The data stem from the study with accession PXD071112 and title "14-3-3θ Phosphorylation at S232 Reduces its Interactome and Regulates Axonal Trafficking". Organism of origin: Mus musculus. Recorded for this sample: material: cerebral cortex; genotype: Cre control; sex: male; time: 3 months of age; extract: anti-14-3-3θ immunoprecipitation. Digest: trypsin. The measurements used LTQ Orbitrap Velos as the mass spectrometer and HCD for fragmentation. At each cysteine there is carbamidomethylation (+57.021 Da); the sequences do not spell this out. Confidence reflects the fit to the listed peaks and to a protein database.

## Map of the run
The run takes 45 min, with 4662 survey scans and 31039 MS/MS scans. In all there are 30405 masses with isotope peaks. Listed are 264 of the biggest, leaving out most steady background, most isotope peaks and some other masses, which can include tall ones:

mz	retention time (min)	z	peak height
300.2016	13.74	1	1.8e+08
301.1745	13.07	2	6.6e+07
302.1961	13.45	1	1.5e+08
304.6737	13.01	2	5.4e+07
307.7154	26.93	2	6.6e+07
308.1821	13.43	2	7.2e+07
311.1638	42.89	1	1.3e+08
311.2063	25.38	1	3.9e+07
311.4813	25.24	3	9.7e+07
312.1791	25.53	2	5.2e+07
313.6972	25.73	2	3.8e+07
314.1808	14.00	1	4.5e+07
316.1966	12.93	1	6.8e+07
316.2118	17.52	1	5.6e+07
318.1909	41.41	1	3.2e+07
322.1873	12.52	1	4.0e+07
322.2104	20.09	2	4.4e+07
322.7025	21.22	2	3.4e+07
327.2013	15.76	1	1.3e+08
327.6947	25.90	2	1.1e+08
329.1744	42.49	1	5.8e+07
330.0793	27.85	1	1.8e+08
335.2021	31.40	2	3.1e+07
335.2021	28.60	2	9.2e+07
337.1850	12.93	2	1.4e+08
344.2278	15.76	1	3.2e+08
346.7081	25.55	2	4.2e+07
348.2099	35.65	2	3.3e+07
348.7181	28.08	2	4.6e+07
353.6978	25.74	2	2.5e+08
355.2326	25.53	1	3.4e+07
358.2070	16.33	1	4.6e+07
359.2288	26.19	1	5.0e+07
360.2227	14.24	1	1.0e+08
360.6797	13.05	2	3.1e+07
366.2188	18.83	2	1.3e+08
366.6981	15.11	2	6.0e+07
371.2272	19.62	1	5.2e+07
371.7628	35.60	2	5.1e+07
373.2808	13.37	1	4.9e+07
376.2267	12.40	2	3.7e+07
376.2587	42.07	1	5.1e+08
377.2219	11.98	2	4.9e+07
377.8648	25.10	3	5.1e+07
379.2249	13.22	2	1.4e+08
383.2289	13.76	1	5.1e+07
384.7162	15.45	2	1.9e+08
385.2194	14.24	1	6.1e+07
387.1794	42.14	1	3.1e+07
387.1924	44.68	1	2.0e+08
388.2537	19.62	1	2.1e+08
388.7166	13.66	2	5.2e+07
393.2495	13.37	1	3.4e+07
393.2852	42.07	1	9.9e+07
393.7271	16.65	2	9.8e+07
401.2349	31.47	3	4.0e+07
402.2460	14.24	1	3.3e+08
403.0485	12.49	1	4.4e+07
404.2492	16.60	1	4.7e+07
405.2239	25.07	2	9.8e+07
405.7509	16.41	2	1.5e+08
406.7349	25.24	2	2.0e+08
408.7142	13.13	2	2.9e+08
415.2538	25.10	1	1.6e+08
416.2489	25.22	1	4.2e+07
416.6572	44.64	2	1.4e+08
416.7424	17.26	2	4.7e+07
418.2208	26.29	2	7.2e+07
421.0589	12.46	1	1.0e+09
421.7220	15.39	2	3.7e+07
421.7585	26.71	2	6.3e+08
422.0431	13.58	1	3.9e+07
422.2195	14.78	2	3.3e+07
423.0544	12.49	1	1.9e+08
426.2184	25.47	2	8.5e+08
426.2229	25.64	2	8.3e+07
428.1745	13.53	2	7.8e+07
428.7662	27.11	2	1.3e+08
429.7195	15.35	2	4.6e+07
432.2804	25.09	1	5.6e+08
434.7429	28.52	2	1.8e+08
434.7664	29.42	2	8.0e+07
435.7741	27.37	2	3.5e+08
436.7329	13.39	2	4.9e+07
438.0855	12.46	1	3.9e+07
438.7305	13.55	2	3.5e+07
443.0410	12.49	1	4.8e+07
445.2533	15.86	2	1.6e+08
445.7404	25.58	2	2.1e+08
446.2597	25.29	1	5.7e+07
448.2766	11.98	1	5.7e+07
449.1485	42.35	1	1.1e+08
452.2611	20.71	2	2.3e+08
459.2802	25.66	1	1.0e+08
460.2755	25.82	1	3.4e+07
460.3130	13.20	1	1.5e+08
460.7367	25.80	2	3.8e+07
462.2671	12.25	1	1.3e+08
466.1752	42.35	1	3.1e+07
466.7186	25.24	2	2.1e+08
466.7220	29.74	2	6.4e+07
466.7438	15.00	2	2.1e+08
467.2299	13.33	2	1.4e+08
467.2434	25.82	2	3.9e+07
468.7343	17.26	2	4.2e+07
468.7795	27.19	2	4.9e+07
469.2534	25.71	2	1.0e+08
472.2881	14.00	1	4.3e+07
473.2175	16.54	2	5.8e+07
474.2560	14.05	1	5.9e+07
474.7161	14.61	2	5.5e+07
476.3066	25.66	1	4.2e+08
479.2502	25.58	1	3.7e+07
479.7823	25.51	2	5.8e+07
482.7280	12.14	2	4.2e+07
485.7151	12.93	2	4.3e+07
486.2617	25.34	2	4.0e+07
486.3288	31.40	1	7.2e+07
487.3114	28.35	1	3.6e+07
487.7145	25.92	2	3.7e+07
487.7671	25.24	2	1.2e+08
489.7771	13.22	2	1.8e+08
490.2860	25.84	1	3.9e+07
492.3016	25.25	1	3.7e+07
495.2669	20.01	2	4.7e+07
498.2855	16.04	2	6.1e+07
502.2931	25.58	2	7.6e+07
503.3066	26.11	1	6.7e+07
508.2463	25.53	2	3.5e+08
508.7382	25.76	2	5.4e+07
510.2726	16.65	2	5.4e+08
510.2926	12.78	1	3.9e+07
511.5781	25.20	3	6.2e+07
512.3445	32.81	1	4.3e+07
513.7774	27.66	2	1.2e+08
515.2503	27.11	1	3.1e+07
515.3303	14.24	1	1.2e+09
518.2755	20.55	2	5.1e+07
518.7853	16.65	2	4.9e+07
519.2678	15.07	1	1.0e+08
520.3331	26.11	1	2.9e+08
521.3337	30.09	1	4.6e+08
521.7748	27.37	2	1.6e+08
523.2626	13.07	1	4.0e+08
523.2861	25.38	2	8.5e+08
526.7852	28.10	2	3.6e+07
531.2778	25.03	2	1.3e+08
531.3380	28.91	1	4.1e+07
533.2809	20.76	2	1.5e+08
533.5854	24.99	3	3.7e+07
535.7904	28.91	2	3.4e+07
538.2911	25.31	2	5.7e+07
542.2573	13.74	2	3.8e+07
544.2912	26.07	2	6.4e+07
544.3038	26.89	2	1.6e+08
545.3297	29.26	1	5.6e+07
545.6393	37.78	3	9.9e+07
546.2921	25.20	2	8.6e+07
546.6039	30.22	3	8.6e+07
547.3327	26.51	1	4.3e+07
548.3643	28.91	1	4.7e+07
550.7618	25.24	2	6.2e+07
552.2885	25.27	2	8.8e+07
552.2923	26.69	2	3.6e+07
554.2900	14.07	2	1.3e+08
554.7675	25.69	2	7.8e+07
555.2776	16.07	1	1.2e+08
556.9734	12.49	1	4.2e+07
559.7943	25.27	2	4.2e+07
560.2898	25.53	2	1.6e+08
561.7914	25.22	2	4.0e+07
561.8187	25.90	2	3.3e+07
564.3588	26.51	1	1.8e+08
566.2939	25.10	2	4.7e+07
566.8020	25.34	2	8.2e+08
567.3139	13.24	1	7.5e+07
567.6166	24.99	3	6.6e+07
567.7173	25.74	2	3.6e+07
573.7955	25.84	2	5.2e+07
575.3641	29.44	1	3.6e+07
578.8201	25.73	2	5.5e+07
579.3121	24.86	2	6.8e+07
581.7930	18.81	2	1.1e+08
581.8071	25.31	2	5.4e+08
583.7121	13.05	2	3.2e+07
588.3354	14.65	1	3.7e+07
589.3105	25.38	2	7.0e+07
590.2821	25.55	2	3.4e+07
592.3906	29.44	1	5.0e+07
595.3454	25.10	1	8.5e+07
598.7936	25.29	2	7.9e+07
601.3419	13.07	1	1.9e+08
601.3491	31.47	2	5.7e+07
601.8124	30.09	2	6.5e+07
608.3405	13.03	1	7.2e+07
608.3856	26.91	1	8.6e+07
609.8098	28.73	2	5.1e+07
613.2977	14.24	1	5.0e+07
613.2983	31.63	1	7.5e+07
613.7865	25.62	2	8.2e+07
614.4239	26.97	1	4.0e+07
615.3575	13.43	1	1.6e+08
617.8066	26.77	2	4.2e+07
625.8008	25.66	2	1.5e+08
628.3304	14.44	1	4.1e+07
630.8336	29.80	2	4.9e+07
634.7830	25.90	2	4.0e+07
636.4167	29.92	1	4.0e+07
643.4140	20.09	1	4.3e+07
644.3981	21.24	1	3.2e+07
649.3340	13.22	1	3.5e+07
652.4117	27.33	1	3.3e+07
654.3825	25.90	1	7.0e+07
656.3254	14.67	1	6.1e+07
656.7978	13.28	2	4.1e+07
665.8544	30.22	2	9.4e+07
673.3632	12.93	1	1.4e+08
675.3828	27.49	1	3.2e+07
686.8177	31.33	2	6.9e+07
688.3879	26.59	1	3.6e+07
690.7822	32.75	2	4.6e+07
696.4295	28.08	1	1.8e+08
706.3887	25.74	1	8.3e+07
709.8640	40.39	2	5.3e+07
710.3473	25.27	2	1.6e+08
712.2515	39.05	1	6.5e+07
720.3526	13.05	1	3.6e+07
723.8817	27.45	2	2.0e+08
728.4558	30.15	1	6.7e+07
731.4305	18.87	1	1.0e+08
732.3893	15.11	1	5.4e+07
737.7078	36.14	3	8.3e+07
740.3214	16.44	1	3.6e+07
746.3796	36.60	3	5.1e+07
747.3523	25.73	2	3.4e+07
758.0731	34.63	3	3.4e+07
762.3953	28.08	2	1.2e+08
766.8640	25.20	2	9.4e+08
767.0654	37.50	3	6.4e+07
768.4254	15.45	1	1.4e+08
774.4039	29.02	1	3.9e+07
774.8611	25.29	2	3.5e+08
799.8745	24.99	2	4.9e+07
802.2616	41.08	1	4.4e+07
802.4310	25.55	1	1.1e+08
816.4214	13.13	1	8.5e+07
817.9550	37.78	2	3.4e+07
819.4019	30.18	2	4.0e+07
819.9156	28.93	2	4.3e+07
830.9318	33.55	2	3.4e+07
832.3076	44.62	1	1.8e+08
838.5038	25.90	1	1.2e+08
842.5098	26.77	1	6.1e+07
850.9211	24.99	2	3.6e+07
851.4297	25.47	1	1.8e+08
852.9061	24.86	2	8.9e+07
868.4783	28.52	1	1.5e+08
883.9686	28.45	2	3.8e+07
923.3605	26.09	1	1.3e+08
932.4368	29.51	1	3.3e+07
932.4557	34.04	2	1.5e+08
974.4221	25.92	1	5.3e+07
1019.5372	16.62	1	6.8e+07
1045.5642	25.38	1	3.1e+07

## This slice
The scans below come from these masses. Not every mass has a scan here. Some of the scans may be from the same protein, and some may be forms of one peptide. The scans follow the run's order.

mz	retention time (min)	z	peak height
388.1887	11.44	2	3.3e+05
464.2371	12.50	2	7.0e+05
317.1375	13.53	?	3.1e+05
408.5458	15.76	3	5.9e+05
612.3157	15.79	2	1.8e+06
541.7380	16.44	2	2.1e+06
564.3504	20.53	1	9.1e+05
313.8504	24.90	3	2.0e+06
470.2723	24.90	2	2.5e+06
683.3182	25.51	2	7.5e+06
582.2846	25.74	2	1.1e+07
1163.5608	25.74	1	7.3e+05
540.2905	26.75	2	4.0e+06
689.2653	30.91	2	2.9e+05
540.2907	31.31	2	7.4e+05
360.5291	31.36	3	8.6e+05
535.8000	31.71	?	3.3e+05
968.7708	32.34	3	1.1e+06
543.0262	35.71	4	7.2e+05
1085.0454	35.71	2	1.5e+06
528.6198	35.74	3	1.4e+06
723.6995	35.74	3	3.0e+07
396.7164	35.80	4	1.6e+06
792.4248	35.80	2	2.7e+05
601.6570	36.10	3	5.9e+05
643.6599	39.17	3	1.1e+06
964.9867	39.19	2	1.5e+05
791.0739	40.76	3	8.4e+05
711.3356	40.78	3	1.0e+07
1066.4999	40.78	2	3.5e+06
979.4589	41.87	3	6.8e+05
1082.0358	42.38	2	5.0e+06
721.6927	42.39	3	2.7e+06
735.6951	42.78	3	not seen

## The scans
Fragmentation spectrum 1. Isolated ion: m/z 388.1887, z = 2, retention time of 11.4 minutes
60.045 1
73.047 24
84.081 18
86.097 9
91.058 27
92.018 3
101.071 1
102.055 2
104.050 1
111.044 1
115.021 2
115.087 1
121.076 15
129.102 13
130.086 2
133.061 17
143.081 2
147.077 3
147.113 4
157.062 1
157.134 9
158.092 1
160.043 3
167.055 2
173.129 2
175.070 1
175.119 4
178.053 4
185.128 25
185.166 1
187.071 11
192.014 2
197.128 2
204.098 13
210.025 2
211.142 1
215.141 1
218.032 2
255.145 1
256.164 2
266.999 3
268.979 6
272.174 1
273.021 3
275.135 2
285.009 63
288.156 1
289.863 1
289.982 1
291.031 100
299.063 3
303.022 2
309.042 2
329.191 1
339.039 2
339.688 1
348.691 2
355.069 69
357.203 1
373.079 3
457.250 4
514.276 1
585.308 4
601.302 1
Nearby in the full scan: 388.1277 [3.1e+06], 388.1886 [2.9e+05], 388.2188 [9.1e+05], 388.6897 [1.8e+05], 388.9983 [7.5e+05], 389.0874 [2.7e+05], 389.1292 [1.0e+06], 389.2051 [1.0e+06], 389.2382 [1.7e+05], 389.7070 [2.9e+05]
Interpreted peaks: y(1) +R = 175.119, y(2) +P = 272.174, y(4) +GQ = 457.250, y(5) +G = 514.276, y(6) +S = 601.302, b(2) +SS = 175.070, y(1)-17 = 158.092, y(2)-17 = 255.145, b(2)-18 = 157.062, a(1) = 60.045, a(2) = 147.077, imm(Q) = 101.071
Top hit: SSSGGQPR (0.90)
Protein: Complement C1q subcomponent subunit A (C1qa, P98086)

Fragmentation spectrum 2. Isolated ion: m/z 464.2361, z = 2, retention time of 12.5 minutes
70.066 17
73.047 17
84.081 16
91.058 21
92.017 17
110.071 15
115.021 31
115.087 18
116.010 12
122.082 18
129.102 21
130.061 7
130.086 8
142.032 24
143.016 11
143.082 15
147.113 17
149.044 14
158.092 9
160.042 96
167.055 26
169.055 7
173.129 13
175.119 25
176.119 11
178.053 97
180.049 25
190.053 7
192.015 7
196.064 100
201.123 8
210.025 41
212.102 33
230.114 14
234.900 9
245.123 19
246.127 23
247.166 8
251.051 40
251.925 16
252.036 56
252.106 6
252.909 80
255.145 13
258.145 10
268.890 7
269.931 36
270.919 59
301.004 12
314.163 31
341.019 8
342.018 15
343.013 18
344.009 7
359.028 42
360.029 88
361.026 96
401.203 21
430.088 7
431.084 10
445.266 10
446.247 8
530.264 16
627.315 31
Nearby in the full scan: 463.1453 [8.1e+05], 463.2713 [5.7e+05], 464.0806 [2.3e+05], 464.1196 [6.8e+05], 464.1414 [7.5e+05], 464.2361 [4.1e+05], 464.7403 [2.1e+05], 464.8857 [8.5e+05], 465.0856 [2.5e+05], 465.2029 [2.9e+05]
Interpreted peaks: y(1) +R = 175.119, y(5) = 530.264, y(6) +P = 627.315, y(6)(2+) = 314.163, b(2) +AA = 143.082, b(3) +S = 230.114, y(1)-17 = 158.092, y(2)-17 = 255.145, b(3)-18 = 212.102, a(2) = 115.087, imm(P) = 70.066
Top hit: AASAPGSNPR (0.75)
Protein: Synaptotagmin-7 (Syt7, A0A498WGM0), if the peptide is right

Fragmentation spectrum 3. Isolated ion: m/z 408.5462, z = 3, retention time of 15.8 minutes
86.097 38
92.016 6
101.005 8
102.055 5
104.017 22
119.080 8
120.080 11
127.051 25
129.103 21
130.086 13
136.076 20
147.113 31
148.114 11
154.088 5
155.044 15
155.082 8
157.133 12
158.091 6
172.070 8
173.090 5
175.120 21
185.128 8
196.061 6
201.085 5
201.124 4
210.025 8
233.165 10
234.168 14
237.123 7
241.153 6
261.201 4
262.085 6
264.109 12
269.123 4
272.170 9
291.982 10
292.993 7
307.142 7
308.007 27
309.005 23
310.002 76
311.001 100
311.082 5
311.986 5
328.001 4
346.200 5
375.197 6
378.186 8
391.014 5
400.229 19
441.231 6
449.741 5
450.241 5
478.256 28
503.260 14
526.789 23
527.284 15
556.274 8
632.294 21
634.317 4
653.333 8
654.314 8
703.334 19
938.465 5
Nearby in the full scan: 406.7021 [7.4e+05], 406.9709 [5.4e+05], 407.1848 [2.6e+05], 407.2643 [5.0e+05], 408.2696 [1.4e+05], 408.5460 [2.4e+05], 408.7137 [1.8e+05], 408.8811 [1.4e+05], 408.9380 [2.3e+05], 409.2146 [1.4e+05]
Interpreted peaks: y(1) +R = 175.120, y(2) +P = 272.170, y(3) +Q = 400.229, y(7)(2+) = 449.741, y(8)(2+) +G = 478.256, y(9)(2+) +P = 526.789, b(2) +GN = 172.070, b(3) +P = 269.123, y(1)-17 = 158.091, y(7)-17(2+) = 441.231, y(8)-17 = 938.465, b(2)-17 = 155.044, internal-PGNIRD = 653.333, imm(L/I) = 86.097, y(7)(2+) 13C = 450.241
Top hit: GNPGNIRDQPR (0.99)
Protein: Complement C1q subcomponent subunit A (C1qa, P98086)

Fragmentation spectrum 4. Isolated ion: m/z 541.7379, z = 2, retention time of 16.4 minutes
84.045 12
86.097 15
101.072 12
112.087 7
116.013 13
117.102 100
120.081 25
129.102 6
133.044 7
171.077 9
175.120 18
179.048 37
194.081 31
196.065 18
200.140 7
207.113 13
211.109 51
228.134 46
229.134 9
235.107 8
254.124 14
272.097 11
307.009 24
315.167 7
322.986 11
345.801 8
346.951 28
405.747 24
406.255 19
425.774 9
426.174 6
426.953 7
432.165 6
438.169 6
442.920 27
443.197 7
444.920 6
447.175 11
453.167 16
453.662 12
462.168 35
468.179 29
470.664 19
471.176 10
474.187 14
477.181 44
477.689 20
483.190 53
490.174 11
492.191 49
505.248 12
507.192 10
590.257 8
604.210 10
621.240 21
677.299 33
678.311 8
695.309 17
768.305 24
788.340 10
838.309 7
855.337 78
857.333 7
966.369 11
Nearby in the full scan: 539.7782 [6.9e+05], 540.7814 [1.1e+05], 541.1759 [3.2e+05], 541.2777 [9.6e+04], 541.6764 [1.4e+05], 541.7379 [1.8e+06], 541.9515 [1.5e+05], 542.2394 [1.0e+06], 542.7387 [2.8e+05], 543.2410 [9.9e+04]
Interpreted peaks: y(1) +C = 179.048, y(4) +RGD = 507.192, y(5) +N = 621.240, y(6) +F = 768.305, y(7) +S = 855.337, b(2) +VQ = 228.134, b(3) +S = 315.167, y(4)-17 = 490.174, y(5)-17 = 604.210, y(7)-17 = 838.309, y(8)-17 = 966.369, b(2)-17 = 211.109, a(2) = 200.140, internal-NRGD = 443.197, internal-SFNR = 505.248, imm(Q-17) = 84.045, imm(Q) = 101.072, imm(R-17) = 112.087, imm(F) = 120.081, imm(C(cam)) = 133.044
Top hit: VQSFNRGDC (0.99)

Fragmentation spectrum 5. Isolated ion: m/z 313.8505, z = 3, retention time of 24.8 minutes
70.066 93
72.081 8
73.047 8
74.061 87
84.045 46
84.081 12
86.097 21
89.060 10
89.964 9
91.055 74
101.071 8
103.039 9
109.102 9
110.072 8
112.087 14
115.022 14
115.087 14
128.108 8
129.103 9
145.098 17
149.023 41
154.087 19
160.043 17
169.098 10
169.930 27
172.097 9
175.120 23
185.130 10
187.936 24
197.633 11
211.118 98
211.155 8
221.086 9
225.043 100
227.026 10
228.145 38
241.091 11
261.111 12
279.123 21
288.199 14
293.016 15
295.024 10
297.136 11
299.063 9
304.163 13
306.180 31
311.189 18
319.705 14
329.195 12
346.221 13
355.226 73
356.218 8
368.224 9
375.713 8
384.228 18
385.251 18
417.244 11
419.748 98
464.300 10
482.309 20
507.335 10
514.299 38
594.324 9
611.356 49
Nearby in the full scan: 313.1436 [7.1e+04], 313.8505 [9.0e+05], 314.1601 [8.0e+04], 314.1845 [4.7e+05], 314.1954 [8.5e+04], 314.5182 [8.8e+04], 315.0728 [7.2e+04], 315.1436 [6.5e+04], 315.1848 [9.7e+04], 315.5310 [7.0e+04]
Interpreted peaks: y(2) +RE = 304.163, y(3) +L = 417.244, y(4) +P = 514.299, y(5) +P = 611.356, y(5)(2+) = 306.180, y(6)(2+) +R = 384.228, y(7)(2+) +A = 419.748, b(3) +TAR = 329.195, y(5)-17 = 594.324, y(6)-17(2+) = 375.713, a(1) = 74.061, a(2) = 145.098, internal-RPPL = 464.300, imm(P) = 70.066, imm(E-18) = 84.045, imm(L/I) = 86.097, imm(R-17) = 112.087
Top hit: TARPPLRE (0.99)

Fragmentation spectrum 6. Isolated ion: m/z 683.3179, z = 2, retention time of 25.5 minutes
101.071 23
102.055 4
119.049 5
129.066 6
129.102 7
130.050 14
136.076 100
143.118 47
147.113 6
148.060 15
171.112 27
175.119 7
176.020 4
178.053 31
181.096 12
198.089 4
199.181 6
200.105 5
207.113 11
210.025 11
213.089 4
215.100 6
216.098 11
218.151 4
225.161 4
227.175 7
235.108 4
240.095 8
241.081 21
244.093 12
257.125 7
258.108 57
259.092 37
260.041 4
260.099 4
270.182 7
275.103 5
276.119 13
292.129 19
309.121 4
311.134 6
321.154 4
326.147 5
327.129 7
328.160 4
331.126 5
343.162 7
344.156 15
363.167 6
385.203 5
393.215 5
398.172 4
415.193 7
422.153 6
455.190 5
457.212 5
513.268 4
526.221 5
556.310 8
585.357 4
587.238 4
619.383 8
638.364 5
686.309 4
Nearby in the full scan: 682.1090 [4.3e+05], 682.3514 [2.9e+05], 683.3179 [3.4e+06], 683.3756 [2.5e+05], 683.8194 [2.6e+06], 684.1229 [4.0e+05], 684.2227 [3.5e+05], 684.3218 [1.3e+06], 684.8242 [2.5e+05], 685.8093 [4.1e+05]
Interpreted peaks: y(1) +E = 148.060, y(2) +Q = 276.119, b(2) +GI = 171.112, b(3) +V = 270.182, b(4) +D = 385.203, b(5) +Q = 513.268, y(1)-18 = 130.050, y(2)-18 = 258.108, y(2)-17 = 259.092, y(3)-17 = 422.153, a(2) = 143.118, internal-QS-18 = 198.089, internal-QA = 200.105, internal-AY-28 = 207.113, internal-VD = 215.100, internal-QS = 216.098, internal-AY = 235.108, internal-DQ = 244.093, internal-QQ = 257.125, internal-YQ = 292.129, internal-QSQ-18 = 326.147, internal-QQA = 328.160, internal-DQS = 331.126, internal-VDQ = 343.162, internal-QSQ = 344.156, internal-QAY = 363.167, internal-SQQA = 415.193, imm(Q) = 101.071, imm(E) = 102.055, imm(Y) = 136.076
Top hit: GIVDQSQQAYQE (0.99)
Protein: 14-3-3 protein zeta/delta (Ywhaz, P63101)

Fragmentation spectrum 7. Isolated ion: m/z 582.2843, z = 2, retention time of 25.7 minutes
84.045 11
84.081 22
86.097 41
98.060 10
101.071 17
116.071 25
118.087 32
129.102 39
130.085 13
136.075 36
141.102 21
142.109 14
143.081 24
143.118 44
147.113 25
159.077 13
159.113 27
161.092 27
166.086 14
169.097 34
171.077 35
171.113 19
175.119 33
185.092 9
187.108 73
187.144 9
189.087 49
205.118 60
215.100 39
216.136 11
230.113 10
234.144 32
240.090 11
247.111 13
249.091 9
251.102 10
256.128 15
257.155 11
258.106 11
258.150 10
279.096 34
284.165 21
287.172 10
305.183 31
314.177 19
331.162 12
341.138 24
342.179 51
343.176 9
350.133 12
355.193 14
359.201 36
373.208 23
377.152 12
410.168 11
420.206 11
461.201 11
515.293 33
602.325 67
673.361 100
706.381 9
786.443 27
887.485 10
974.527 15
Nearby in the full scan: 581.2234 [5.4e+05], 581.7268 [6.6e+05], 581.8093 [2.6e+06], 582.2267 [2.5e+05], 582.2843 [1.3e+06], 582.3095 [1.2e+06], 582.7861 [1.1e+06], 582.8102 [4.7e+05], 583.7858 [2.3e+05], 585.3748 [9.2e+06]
Interpreted peaks: y(1) +V = 118.087, y(2) +S = 205.118, y(4) +PA = 373.208, y(6) +QT = 602.325, b(2) +DV = 215.100, b(3) +V = 314.177, b(4) +M[Oxidation] = 461.201, y(4)-18 = 355.193, a(2) = 187.108, internal-PAS = 256.128, internal-TQT = 331.162, internal-M[Oxidation]TQ = 377.152, imm(Q-17) = 84.045, imm(Q) = 101.071
Top hit: DVVM[Oxidation]TQTPASV (0.99)

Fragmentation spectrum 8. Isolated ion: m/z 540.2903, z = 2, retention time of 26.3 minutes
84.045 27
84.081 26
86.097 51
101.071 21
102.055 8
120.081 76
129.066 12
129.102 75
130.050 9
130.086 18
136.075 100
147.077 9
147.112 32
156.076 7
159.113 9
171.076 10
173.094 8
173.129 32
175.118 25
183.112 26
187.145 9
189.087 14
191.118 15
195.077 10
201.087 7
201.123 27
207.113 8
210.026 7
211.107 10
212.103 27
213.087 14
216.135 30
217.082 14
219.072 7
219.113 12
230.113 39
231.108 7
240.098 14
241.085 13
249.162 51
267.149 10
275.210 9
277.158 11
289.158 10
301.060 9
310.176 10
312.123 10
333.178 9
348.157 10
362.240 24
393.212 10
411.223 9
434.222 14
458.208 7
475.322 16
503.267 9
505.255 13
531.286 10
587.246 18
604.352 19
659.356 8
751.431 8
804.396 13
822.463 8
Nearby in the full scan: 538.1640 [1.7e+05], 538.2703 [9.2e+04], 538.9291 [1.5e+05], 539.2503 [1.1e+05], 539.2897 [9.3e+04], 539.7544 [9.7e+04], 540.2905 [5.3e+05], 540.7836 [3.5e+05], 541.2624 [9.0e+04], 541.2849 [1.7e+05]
Interpreted peaks: y(1) +K = 147.112, y(2) +K = 275.210, y(3) +S = 362.240, y(4) +I = 475.322, y(6) +FE = 751.431, y(7) +A = 822.463, y(1)-18 = 129.102, y(1)-17 = 130.086, b(2)-18 = 240.098, b(2)-17 = 241.085, b(3)-17 = 312.123, b(4)-18 = 458.208, b(5)-18 = 587.246, a(1) = 101.071, a(2) = 230.113, parent-18(2+) = 531.286, imm(E-18) = 84.045, imm(K-17) = 84.081, imm(L/I) = 86.097, imm(E) = 102.055, imm(F) = 120.081
Top hit: QEAFEISKK (0.99)
Protein: 14-3-3 protein zeta/delta (Ywhaz, P63101) (or a close relative)

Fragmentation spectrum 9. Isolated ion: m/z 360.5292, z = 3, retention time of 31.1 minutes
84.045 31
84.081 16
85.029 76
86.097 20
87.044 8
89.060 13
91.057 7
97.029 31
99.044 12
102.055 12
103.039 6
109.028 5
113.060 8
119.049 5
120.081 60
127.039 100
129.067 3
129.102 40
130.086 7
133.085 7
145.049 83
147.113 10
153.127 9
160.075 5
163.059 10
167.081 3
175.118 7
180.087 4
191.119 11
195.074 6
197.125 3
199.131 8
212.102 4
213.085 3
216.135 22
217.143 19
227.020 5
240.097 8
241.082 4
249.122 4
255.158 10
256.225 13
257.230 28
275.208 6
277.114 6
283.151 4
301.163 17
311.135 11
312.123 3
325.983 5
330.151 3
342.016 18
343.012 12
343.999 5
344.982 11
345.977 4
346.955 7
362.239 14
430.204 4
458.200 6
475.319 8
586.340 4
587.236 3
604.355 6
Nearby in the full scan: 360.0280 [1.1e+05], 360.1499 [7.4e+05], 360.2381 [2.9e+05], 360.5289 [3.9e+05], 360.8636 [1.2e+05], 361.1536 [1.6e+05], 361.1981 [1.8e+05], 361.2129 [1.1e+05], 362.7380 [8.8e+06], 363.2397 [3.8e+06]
The same neutral mass as scan 8, in a different charge state, but 5 min later. Recurring here: scan 8's y(1), y(2), y(3) and y(4).
Interpreted peaks: y(1) +K = 147.113, y(2) +K = 275.208, y(3) +S = 362.239, y(4) +I = 475.319, y(5) +E = 604.355, y(1)-18 = 129.102, y(1)-17 = 130.086, b(2)-18 = 240.097, b(2)-17 = 241.082, b(3)-18 = 311.135, b(3)-17 = 312.123, b(4)-18 = 458.200, b(5)-18 = 587.236, imm(E-18) = 84.045, imm(K-17) = 84.081, imm(L/I) = 86.097, imm(E) = 102.055, imm(F) = 120.081
Top hit: QEAFEISKK (0.95)
Protein: 14-3-3 protein zeta/delta (Ywhaz, P63101) (or a close relative)

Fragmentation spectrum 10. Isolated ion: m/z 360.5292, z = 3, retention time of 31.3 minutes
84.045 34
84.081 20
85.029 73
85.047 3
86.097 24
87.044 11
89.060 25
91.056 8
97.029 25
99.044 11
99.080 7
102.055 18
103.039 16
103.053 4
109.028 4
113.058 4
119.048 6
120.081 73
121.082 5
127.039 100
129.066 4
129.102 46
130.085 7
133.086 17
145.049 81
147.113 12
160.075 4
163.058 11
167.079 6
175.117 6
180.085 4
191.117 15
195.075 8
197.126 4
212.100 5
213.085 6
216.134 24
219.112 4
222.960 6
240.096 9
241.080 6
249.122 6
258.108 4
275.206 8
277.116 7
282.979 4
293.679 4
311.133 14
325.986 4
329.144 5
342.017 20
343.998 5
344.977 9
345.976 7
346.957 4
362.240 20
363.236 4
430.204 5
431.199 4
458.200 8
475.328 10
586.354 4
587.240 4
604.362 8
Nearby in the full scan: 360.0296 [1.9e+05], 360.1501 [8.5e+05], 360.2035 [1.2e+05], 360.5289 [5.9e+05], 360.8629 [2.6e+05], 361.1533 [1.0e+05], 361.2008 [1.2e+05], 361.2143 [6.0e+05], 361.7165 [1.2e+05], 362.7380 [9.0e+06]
The same precursor as scan 9 and at about the same time. Shared peaks include that scan's y(1), y(2), y(3), y(4) and y(5).
Interpreted peaks: y(1) +K = 147.113, y(2) +K = 275.206, y(3) +S = 362.240, y(4) +I = 475.328, y(5) +E = 604.362, b(2) +QE = 258.108, b(3) +A = 329.144, y(1)-18 = 129.102, y(1)-17 = 130.085, y(5)-18 = 586.354, y(5)-18(2+) = 293.679, b(2)-18 = 240.096, b(2)-17 = 241.080, b(3)-18 = 311.133, b(4)-18 = 458.200, b(5)-18 = 587.240, imm(E-18) = 84.045, imm(K-17) = 84.081, imm(L/I) = 86.097, imm(E) = 102.055, imm(F) = 120.081, imm(E-18) 13C = 85.047, imm(F) 13C = 121.082
Top hit: QEAFEISKK (0.99)
Protein: 14-3-3 protein zeta/delta (Ywhaz, P63101) (or a close relative)

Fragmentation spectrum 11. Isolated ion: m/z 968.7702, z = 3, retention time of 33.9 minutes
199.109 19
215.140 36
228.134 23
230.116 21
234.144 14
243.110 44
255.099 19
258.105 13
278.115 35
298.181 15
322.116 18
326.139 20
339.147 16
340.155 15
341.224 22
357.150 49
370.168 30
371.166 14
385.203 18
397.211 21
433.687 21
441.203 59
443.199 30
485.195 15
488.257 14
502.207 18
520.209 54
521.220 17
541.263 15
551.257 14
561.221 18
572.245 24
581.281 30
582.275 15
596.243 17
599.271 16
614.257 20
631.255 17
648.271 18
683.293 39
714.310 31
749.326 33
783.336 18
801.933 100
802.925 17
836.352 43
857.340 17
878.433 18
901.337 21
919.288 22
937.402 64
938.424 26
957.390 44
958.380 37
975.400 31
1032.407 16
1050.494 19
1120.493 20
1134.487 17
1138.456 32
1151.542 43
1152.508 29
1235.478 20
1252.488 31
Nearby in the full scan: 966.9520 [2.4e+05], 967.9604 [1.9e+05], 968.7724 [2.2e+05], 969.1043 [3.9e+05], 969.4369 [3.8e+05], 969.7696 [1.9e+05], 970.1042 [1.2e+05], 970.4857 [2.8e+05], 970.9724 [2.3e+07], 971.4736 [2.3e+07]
Interpreted peaks: y(2) +SH = 243.110, y(3) +N = 357.150, y(4) +Y = 520.209, y(5) +Q = 648.271, y(6) +T = 749.326, y(7) +S = 836.352, y(8) +T = 937.402, y(9) +L = 1050.494, y(10) +T = 1151.542, b(2) +TP = 199.109, b(4) +QN = 441.203, b(6) +SA = 599.271, b(7) +D = 714.310, b(9) +CT = 975.400, b(10) +Y = 1138.456, b(11) +N = 1252.488, y(3)-18 = 339.147, y(4)-18 = 502.207, y(5)-17 = 631.255, y(10)-17 = 1134.487, b(9)-18 = 957.390, b(11)-17 = 1235.478, internal-TL = 215.140, internal-NL = 228.134, internal-TQ = 230.116, internal-YN = 278.115
Top hit: TPQNSADCTYNLSSTLTLTSTQYNSH (0.99)

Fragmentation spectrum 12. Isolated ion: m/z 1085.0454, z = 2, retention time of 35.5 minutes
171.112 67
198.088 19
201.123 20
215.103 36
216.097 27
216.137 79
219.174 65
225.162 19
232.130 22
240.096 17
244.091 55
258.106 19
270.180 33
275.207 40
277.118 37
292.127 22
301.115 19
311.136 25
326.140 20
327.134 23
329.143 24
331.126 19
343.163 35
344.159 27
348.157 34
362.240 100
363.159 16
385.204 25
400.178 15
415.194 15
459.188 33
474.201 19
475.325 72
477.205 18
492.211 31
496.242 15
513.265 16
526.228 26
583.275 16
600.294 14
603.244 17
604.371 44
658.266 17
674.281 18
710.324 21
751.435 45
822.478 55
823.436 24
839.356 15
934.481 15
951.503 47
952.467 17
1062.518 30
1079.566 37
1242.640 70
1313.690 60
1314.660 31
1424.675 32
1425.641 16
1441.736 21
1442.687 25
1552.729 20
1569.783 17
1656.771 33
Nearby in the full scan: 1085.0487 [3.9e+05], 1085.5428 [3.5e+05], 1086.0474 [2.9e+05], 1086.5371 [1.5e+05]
Relative to scan 6, the neutral mass is about 803.45 Da heavier. Recurring here: that scan's b(2), b(3), b(4) and b(5). Moved by the same mass: scan 6's y(1) to 951.503 (y(8) here), y(2) to 1079.566 (y(9) here).
Interpreted peaks: y(2) +KK = 275.207, y(3) +S = 362.240, y(4) +I = 475.325, y(5) +E = 604.371, y(6) +F = 751.435, y(7) +A = 822.478, y(8) +E = 951.503, y(9) +Q = 1079.566, y(10) +Y = 1242.640, y(11) +A = 1313.690, y(12) +Q = 1441.736, y(13) +Q = 1569.783, b(2) +GI = 171.112, b(3) +V = 270.180, b(4) +D = 385.204, b(5) +Q = 513.265, b(6) +S = 600.294, y(8)-17 = 934.481, b(5)-17 = 496.242, b(6)-17 = 583.275, internal-QS-18 = 198.088, internal-IS = 201.123, internal-VD = 215.103, internal-QS = 216.097, internal-QE-18 = 240.096, internal-DQ = 244.091, internal-QE = 258.106, internal-FE = 277.118, internal-YQ = 292.127, internal-QEA-18 = 311.136, internal-QEA = 329.143, internal-DQS = 331.126, internal-VDQ = 343.163, internal-QSQ = 344.159, internal-EAF = 348.157, internal-SQQA = 415.194, internal-AYQE = 492.211
Top hit: GIVDQSQQAYQEAFEISKK (0.99)
Protein: 14-3-3 protein zeta/delta (Ywhaz, P63101)

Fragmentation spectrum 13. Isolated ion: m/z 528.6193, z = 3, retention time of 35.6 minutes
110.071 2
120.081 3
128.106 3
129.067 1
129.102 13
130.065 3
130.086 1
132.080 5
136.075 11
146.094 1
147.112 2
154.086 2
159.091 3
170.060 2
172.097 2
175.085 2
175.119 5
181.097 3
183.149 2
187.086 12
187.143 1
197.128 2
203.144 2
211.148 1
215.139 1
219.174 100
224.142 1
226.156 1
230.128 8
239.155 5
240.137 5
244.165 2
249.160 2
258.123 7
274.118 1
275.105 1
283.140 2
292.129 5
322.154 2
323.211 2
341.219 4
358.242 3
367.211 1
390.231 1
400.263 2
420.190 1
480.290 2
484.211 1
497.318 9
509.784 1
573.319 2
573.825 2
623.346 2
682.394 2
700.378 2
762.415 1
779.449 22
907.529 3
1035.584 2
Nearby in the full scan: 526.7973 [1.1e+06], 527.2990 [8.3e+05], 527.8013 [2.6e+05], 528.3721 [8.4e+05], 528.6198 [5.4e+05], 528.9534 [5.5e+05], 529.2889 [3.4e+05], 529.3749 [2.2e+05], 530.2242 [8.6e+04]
Interpreted peaks: y(1) +R = 175.119, y(3) +PK = 400.263, y(4) +P = 497.318, y(4)(2+) = 249.160, y(6) +GQ = 682.394, y(7) +P = 779.449, y(7)(2+) = 390.231, b(2) +SW = 274.118, y(4)-17 = 480.290, y(7)-17 = 762.415, y(9)-17(2+) = 509.784, y(10)-17(2+) = 573.825, imm(F) = 120.081, imm(W) = 159.091
Top hit: SWFQQKPGQPPKR (0.95)

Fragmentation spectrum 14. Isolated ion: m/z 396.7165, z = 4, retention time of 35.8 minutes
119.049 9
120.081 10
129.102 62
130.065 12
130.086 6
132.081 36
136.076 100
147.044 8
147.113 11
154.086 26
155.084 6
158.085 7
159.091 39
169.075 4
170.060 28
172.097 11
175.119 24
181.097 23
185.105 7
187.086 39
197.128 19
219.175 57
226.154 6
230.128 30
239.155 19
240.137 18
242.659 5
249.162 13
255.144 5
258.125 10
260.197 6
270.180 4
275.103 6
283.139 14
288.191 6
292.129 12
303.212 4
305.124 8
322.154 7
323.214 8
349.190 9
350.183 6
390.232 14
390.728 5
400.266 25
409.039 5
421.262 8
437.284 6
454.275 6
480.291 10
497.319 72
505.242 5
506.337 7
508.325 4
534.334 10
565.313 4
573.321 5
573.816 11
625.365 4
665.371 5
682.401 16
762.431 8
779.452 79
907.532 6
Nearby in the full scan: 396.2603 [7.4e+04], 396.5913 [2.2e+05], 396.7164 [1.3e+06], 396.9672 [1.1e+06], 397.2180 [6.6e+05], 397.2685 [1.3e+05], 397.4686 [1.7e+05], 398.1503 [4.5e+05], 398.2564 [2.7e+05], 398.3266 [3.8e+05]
The same neutral mass as scan 13, at another charge and at about the same time. Shared peaks include that scan's y(1), y(3), y(4), y(4)(2+), y(6), y(7) and y(7)(2+).
Interpreted peaks: y(1) +R = 175.119, y(2) +K = 303.212, y(3) +P = 400.266, y(4) +P = 497.319, y(4)(2+) = 249.162, y(6) +GQ = 682.401, y(7) +P = 779.452, y(7)(2+) = 390.232, y(8) +K = 907.532, y(8)(2+) = 454.275, y(4)-17 = 480.291, y(6)-17 = 665.371, y(7)-17 = 762.431, y(10)-17(2+) = 573.816, internal-PGQ = 283.139, imm(F) = 120.081, imm(W) = 159.091
Top hit: SWFQQKPGQPPKR (0.99)

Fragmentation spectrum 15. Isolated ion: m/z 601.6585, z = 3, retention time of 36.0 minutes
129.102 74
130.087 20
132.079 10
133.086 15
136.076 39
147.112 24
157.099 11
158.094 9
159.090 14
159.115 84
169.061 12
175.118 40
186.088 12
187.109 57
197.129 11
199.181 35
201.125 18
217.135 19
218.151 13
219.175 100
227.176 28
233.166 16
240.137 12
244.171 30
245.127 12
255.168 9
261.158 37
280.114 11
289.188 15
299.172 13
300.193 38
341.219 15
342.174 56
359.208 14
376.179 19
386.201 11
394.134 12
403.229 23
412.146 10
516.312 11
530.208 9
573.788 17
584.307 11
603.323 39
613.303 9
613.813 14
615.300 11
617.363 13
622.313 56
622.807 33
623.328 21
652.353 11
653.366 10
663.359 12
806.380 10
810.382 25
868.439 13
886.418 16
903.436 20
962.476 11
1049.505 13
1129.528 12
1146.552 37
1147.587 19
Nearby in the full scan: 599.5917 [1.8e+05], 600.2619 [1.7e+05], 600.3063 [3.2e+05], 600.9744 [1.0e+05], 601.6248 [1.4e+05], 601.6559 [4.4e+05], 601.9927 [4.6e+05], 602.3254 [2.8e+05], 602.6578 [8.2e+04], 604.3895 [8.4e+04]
Interpreted peaks: y(1) +K = 147.112, y(2) +N = 261.158, y(3) +D = 376.179, y(5) +LK = 617.363, y(8) +SEE = 962.476, y(9) +S = 1049.505, y(10) +P = 1146.552, y(10)(2+) = 573.788, y(11)(2+) +P = 622.313, b(2) +SV = 187.109, b(3) +I = 300.193, y(1)-18 = 129.102, y(1)-17 = 130.087, y(10)-17 = 1129.528, y(11)-18(2+) = 613.303, a(2) = 159.115, internal-PSSEE = 530.208
Top hit: SVILFPPSSEELKDNK (0.99)

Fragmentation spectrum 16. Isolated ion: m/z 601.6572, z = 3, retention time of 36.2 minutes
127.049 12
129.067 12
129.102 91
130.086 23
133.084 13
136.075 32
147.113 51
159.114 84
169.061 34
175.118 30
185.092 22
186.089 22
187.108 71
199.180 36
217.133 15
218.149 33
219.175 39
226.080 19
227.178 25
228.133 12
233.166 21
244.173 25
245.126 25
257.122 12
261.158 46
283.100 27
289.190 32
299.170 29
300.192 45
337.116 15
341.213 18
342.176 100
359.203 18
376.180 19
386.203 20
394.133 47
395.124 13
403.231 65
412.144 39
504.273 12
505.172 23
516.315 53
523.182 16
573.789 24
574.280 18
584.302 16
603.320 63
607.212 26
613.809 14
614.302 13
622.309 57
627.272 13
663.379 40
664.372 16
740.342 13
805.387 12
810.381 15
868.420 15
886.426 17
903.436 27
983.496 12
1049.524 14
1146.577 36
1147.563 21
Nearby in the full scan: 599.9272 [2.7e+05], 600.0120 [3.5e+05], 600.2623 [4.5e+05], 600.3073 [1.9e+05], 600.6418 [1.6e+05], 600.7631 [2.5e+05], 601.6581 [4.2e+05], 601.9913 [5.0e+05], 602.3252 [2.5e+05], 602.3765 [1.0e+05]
Same precursor as scan 15 and at about the same time. Recurring here: scan 15's b(3), y(1), y(2), y(3), y(9), y(10), y(10)(2+) and y(11)(2+).
Interpreted peaks: y(1) +K = 147.113, y(2) +N = 261.158, y(3) +D = 376.180, y(4) +K = 504.273, y(9) = 1049.524, y(10) +P = 1146.577, y(10)(2+) = 573.789, y(11)(2+) +P = 622.309, b(2) +SV = 187.108, b(3) +I = 300.192, y(1)-18 = 129.102, y(1)-17 = 130.086, y(11)-17(2+) = 613.809, a(2) = 159.114
Top hit: SVILFPPSSEELKDNK (0.99)

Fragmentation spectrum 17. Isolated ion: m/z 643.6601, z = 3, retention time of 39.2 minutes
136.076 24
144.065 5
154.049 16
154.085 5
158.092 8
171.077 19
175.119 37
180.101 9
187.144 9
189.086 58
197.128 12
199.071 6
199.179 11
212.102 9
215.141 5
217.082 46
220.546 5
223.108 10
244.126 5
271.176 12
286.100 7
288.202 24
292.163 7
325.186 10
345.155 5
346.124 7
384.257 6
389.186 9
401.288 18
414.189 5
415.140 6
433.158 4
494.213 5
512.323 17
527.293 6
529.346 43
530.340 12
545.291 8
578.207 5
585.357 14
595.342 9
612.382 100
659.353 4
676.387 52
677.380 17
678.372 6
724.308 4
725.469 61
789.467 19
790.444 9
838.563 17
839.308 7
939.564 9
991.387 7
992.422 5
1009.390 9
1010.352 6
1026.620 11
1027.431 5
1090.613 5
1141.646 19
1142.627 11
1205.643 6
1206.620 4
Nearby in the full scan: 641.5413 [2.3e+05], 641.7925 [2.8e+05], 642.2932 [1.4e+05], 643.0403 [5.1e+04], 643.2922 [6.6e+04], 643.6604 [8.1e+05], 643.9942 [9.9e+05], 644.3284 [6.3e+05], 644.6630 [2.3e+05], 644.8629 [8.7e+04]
Interpreted peaks: y(1) +R = 175.119, y(2) +L = 288.202, y(3) +L = 401.288, y(4) +Q = 529.346, y(5) +M[Oxidation] = 676.387, y(6) +I = 789.467, y(9) +STL = 1090.613, y(10) +D = 1205.643, b(2) +SE = 217.082, b(3) +E = 346.124, b(4) +S = 433.158, b(6) +YK = 724.308, b(9) +DST = 1027.431, y(1)-17 = 158.092, y(2)-17 = 271.176, y(3)-17 = 384.257, y(4)-17 = 512.323, y(5)-64 = 612.382, y(5)-17 = 659.353, y(6)-64 = 725.469, b(2)-18 = 199.071, b(4)-18 = 415.140, b(5)-18 = 578.207, a(2) = 189.086, internal-TL-28 = 187.144, internal-TL-18 = 197.128, internal-TL = 215.141, internal-YK = 292.163, internal-IM[Oxidation]Q = 389.186, imm(Y) = 136.076
Top hit: SEESYKDSTLIM[Oxidation]QLLR (0.99)
Protein: 14-3-3 protein zeta/delta (Ywhaz, P63101) (or a close relative)

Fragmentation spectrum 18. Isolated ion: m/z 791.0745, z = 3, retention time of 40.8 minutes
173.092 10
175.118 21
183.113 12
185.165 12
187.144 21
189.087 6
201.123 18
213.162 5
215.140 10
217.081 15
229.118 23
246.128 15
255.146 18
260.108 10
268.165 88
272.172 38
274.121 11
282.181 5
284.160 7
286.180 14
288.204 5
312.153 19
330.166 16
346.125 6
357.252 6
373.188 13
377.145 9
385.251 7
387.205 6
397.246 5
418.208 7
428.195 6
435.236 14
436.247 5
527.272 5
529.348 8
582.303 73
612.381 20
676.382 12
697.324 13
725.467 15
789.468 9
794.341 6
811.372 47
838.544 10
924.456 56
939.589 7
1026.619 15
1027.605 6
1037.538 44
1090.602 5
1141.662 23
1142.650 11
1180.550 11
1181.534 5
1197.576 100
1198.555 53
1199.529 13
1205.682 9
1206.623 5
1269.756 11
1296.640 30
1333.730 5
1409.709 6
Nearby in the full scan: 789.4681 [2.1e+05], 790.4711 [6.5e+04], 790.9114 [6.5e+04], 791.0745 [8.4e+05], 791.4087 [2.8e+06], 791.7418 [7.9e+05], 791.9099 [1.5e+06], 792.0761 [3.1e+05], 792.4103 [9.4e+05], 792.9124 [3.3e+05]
Relative to scan 17, the neutral mass is about 442.24 Da heavier. The peaks in common include scan 17's y(1), y(2), y(4), y(5) and y(6).
Interpreted peaks: y(1) +R = 175.118, y(2) +L = 288.204, y(4) +QL = 529.348, y(5) +M[Oxidation] = 676.382, y(6) +I = 789.468, y(11) = 1333.730, b(2) +LD = 229.118, b(3) +T = 330.166, y(5)-64 = 612.381, y(6)-64 = 725.467, y(10)-64 = 1141.662, y(11)-64 = 1269.756, b(3)-18 = 312.153, a(2) = 201.123
Top hit: LDTLSEESYKDSTLIM[Oxidation]QLLR (0.90)
Protein: 14-3-3 protein zeta/delta (Ywhaz, P63101) (or a close relative)

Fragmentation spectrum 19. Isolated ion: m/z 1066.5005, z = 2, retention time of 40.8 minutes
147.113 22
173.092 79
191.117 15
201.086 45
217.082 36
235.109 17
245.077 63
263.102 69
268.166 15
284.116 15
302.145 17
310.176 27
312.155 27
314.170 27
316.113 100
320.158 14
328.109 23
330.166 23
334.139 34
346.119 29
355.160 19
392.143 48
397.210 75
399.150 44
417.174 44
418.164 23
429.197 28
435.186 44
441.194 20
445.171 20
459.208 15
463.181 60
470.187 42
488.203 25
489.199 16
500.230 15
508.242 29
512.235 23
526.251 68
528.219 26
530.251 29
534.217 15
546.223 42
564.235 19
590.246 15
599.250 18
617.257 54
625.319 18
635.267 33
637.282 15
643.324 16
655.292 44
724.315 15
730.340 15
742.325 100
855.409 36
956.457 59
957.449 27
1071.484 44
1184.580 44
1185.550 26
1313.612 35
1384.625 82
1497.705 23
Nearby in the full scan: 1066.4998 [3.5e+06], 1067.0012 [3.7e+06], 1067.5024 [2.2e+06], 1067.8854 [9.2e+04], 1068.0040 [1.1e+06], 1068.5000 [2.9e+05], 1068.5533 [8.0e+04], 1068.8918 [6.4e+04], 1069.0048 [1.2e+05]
Interpreted peaks: y(1) +K = 147.113, y(2) +Y = 310.176, y(3) +S = 397.210, y(4) +E = 526.251, y(5) +E = 655.292, y(6) +S = 742.325, y(7) +L = 855.409, y(8) +T = 956.457, y(9) +D = 1071.484, y(10) +L = 1184.580, y(11) +E = 1313.612, b(2) +TA = 173.092, b(3) +F = 320.158, b(4) +D = 435.186, b(5) +E = 564.235, b(6) +A = 635.267, y(4)-18 = 508.242, y(5)-18 = 637.282, y(6)-18 = 724.315, b(3)-18 = 302.145, b(4)-18 = 417.174, b(5)-18 = 546.223, b(6)-18 = 617.257, b(7)-18 = 730.340, internal-EA = 201.086, internal-DT = 217.082, internal-FD-28 = 235.109, internal-DE = 245.077, internal-FD = 263.102, internal-LDT-18 = 312.155, internal-EAI = 314.170, internal-DEA = 316.113, internal-LDT = 330.166, internal-AFD = 334.139, internal-FDE = 392.143, internal-DEAI = 429.197, internal-ELDT = 459.208, internal-AFDE = 463.181
Top hit: TAFDEAIAELDTLSEESYK (0.99)
Protein: 14-3-3 protein zeta/delta (Ywhaz, P63101)

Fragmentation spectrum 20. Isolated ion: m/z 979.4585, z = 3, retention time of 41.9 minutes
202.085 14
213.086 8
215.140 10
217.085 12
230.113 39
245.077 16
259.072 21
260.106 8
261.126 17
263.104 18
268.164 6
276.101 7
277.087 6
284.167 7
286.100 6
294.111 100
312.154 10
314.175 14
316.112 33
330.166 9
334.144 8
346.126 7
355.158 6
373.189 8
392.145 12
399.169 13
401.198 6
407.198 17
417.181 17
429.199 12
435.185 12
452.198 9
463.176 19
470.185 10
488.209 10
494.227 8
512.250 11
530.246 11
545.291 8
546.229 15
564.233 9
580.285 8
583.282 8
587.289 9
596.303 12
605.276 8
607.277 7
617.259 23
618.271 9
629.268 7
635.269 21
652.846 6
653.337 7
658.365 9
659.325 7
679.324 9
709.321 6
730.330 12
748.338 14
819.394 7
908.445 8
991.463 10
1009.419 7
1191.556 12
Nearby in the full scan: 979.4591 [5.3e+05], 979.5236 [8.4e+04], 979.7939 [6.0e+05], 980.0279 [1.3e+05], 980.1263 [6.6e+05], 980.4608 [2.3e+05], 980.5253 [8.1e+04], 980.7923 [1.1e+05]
Against scan 19, the neutral mass is about 804.37 Da heavier. Shared peaks include that scan's b(4), b(5) and b(6).
Interpreted peaks: y(2) +M[Oxidation]Q = 294.111, y(3) +I = 407.198, y(12)(2+) = 730.330, b(4) = 435.185, b(5) +E = 564.233, b(6) +A = 635.269, b(7) +I = 748.338, b(8) +A = 819.394, y(2)-64 = 230.113, y(2)-18 = 276.101, y(2)-17 = 277.087, b(4)-18 = 417.181, b(5)-18 = 546.229, b(6)-18 = 617.259, a(6) = 607.277, internal-LDT-18 = 312.154, internal-DEA = 316.112, internal-LDT = 330.166, internal-SEE = 346.126, internal-FDE = 392.145, internal-DEAI = 429.199, internal-SYKD = 494.227
Top hit: TAFDEAIAELDTLSEESYKDSTLIM[Oxidation]Q (0.90)
Protein: 14-3-3 protein zeta/delta (Ywhaz, P63101)

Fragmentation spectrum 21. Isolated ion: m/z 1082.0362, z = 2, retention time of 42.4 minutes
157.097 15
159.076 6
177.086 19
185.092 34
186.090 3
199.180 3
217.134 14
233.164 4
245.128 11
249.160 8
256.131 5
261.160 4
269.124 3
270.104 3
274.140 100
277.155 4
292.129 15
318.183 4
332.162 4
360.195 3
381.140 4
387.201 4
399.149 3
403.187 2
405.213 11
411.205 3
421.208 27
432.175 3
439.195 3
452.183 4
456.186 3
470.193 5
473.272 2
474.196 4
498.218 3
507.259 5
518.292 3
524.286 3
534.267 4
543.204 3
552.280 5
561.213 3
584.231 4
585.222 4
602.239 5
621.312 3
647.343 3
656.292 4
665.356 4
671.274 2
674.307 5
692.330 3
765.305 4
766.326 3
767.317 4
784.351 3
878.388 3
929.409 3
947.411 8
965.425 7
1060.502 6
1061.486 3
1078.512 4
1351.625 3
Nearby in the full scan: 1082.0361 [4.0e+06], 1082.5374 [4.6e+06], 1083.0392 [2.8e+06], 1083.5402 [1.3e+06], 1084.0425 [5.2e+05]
Interpreted peaks: y(2) +SA = 177.086, y(3) +P = 274.140, y(4) +F = 421.208, b(2) +IY = 277.155, b(3) +Q = 405.213, b(6) +GTE = 692.330, b(8) +AD = 878.388, b(9) +S = 965.425, b(10) +I = 1078.512, y(2)-18 = 159.076, y(3)-18 = 256.131, b(3)-18 = 387.201, b(6)-18 = 674.307, b(9)-18 = 947.411, b(10)-18 = 1060.502, b(10)-17 = 1061.486, b(13)-18 = 1351.625, a(2) = 249.160, internal-PS-28 = 157.097, internal-PS = 185.092, internal-FP-28 = 217.134, internal-IF-28 = 233.164, internal-FP = 245.128, internal-IF = 261.160, internal-YQ = 292.129, internal-GFL = 318.183, internal-FPS = 332.162, internal-FSGF = 439.195
Top hit: IYQGTEADSIFSGFLIFPSA (0.90)
Protein: Complement C1q subcomponent subunit A (C1qa, P98086)

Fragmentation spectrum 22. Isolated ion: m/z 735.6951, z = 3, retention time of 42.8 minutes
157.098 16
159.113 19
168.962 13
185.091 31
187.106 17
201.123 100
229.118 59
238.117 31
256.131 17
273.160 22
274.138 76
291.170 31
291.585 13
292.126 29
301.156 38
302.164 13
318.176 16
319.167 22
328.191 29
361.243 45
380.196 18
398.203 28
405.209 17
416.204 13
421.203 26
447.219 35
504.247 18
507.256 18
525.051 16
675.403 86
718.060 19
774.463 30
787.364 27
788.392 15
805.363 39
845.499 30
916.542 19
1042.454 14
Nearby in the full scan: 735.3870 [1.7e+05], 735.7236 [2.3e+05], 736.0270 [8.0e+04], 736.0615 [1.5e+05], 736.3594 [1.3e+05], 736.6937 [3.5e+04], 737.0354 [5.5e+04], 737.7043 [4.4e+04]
Interpreted peaks: y(3) +PSA = 274.138, y(4) +F = 421.203, b(2) +[Acetyl]-IY = 319.167, b(3) +Q = 447.219, b(4) +G = 504.247, b(7) +TEA = 805.363, y(3)-18 = 256.131, b(2)-18 = 301.156, b(7)-18 = 787.364, a(2) = 291.170, internal-FSG = 292.126, internal-GFL = 318.176, internal-IFSG = 405.209
Top hit: [Acetyl]-IYQGTEADSIFSGFLIFPSA (0.40)
Protein: Complement C1q subcomponent subunit A (C1qa, P98086), if the peptide is right

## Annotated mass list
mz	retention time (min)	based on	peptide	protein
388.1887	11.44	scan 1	SSSGGQPR	C1qa
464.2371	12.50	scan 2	AASAPGSNPR (uncertain)	Syt7, if the peptide is right
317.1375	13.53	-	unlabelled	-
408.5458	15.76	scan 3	GNPGNIRDQPR	C1qa
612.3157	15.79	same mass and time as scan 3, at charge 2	GNPGNIRDQPR	C1qa
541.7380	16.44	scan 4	VQSFNRGDC	-
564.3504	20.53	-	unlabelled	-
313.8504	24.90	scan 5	TARPPLRE	-
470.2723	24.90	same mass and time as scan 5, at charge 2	TARPPLRE	-
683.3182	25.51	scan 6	GIVDQSQQAYQE	Ywhaz
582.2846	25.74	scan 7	DVVM[Oxidation]TQTPASV	-
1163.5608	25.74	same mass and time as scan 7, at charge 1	DVVM[Oxidation]TQTPASV	-
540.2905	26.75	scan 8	QEAFEISKK	Ywhaz (or a close relative)
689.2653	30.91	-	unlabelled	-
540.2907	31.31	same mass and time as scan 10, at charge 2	QEAFEISKK	Ywhaz (or a close relative)
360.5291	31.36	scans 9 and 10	QEAFEISKK	Ywhaz (or a close relative)
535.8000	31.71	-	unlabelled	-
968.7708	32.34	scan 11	TPQNSADCTYNLSSTLTLTSTQYNSH	-
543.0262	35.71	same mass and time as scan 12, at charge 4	GIVDQSQQAYQEAFEISKK	Ywhaz
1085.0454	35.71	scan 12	GIVDQSQQAYQEAFEISKK	Ywhaz
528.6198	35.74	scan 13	SWFQQKPGQPPKR	-
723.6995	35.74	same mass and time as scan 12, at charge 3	GIVDQSQQAYQEAFEISKK	Ywhaz
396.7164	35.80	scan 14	SWFQQKPGQPPKR	-
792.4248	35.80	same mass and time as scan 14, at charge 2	SWFQQKPGQPPKR	-
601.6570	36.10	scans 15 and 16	SVILFPPSSEELKDNK	-
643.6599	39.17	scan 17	SEESYKDSTLIM[Oxidation]QLLR	Ywhaz (or a close relative)
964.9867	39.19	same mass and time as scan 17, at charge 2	SEESYKDSTLIM[Oxidation]QLLR	Ywhaz (or a close relative)
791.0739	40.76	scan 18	LDTLSEESYKDSTLIM[Oxidation]QLLR	Ywhaz (or a close relative)
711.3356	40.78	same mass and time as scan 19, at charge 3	TAFDEAIAELDTLSEESYK	Ywhaz
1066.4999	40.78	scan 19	TAFDEAIAELDTLSEESYK	Ywhaz
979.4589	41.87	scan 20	TAFDEAIAELDTLSEESYKDSTLIM[Oxidation]Q	Ywhaz
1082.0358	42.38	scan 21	IYQGTEADSIFSGFLIFPSA	C1qa
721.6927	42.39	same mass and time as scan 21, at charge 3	IYQGTEADSIFSGFLIFPSA	C1qa
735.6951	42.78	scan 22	[Acetyl]-IYQGTEADSIFSGFLIFPSA (only a guess)	C1qa, if the peptide is right

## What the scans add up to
- Scans 1, 3 and 21: 3 peptides of Complement C1q subcomponent subunit A (C1qa, P98086). These scans cover residues 104-114, 177-184 and 226-245 of its 245 residues. Scan 22 may belong here too.
- Scans 6, 8, 9, 10, 12, 17, 18, 19 and 20: 7 peptides of 14-3-3 protein zeta/delta (Ywhaz, P63101). These scans cover residues 140-158 and 194-222 of its 245 residues. 3 of the peptides could also come from a close relative.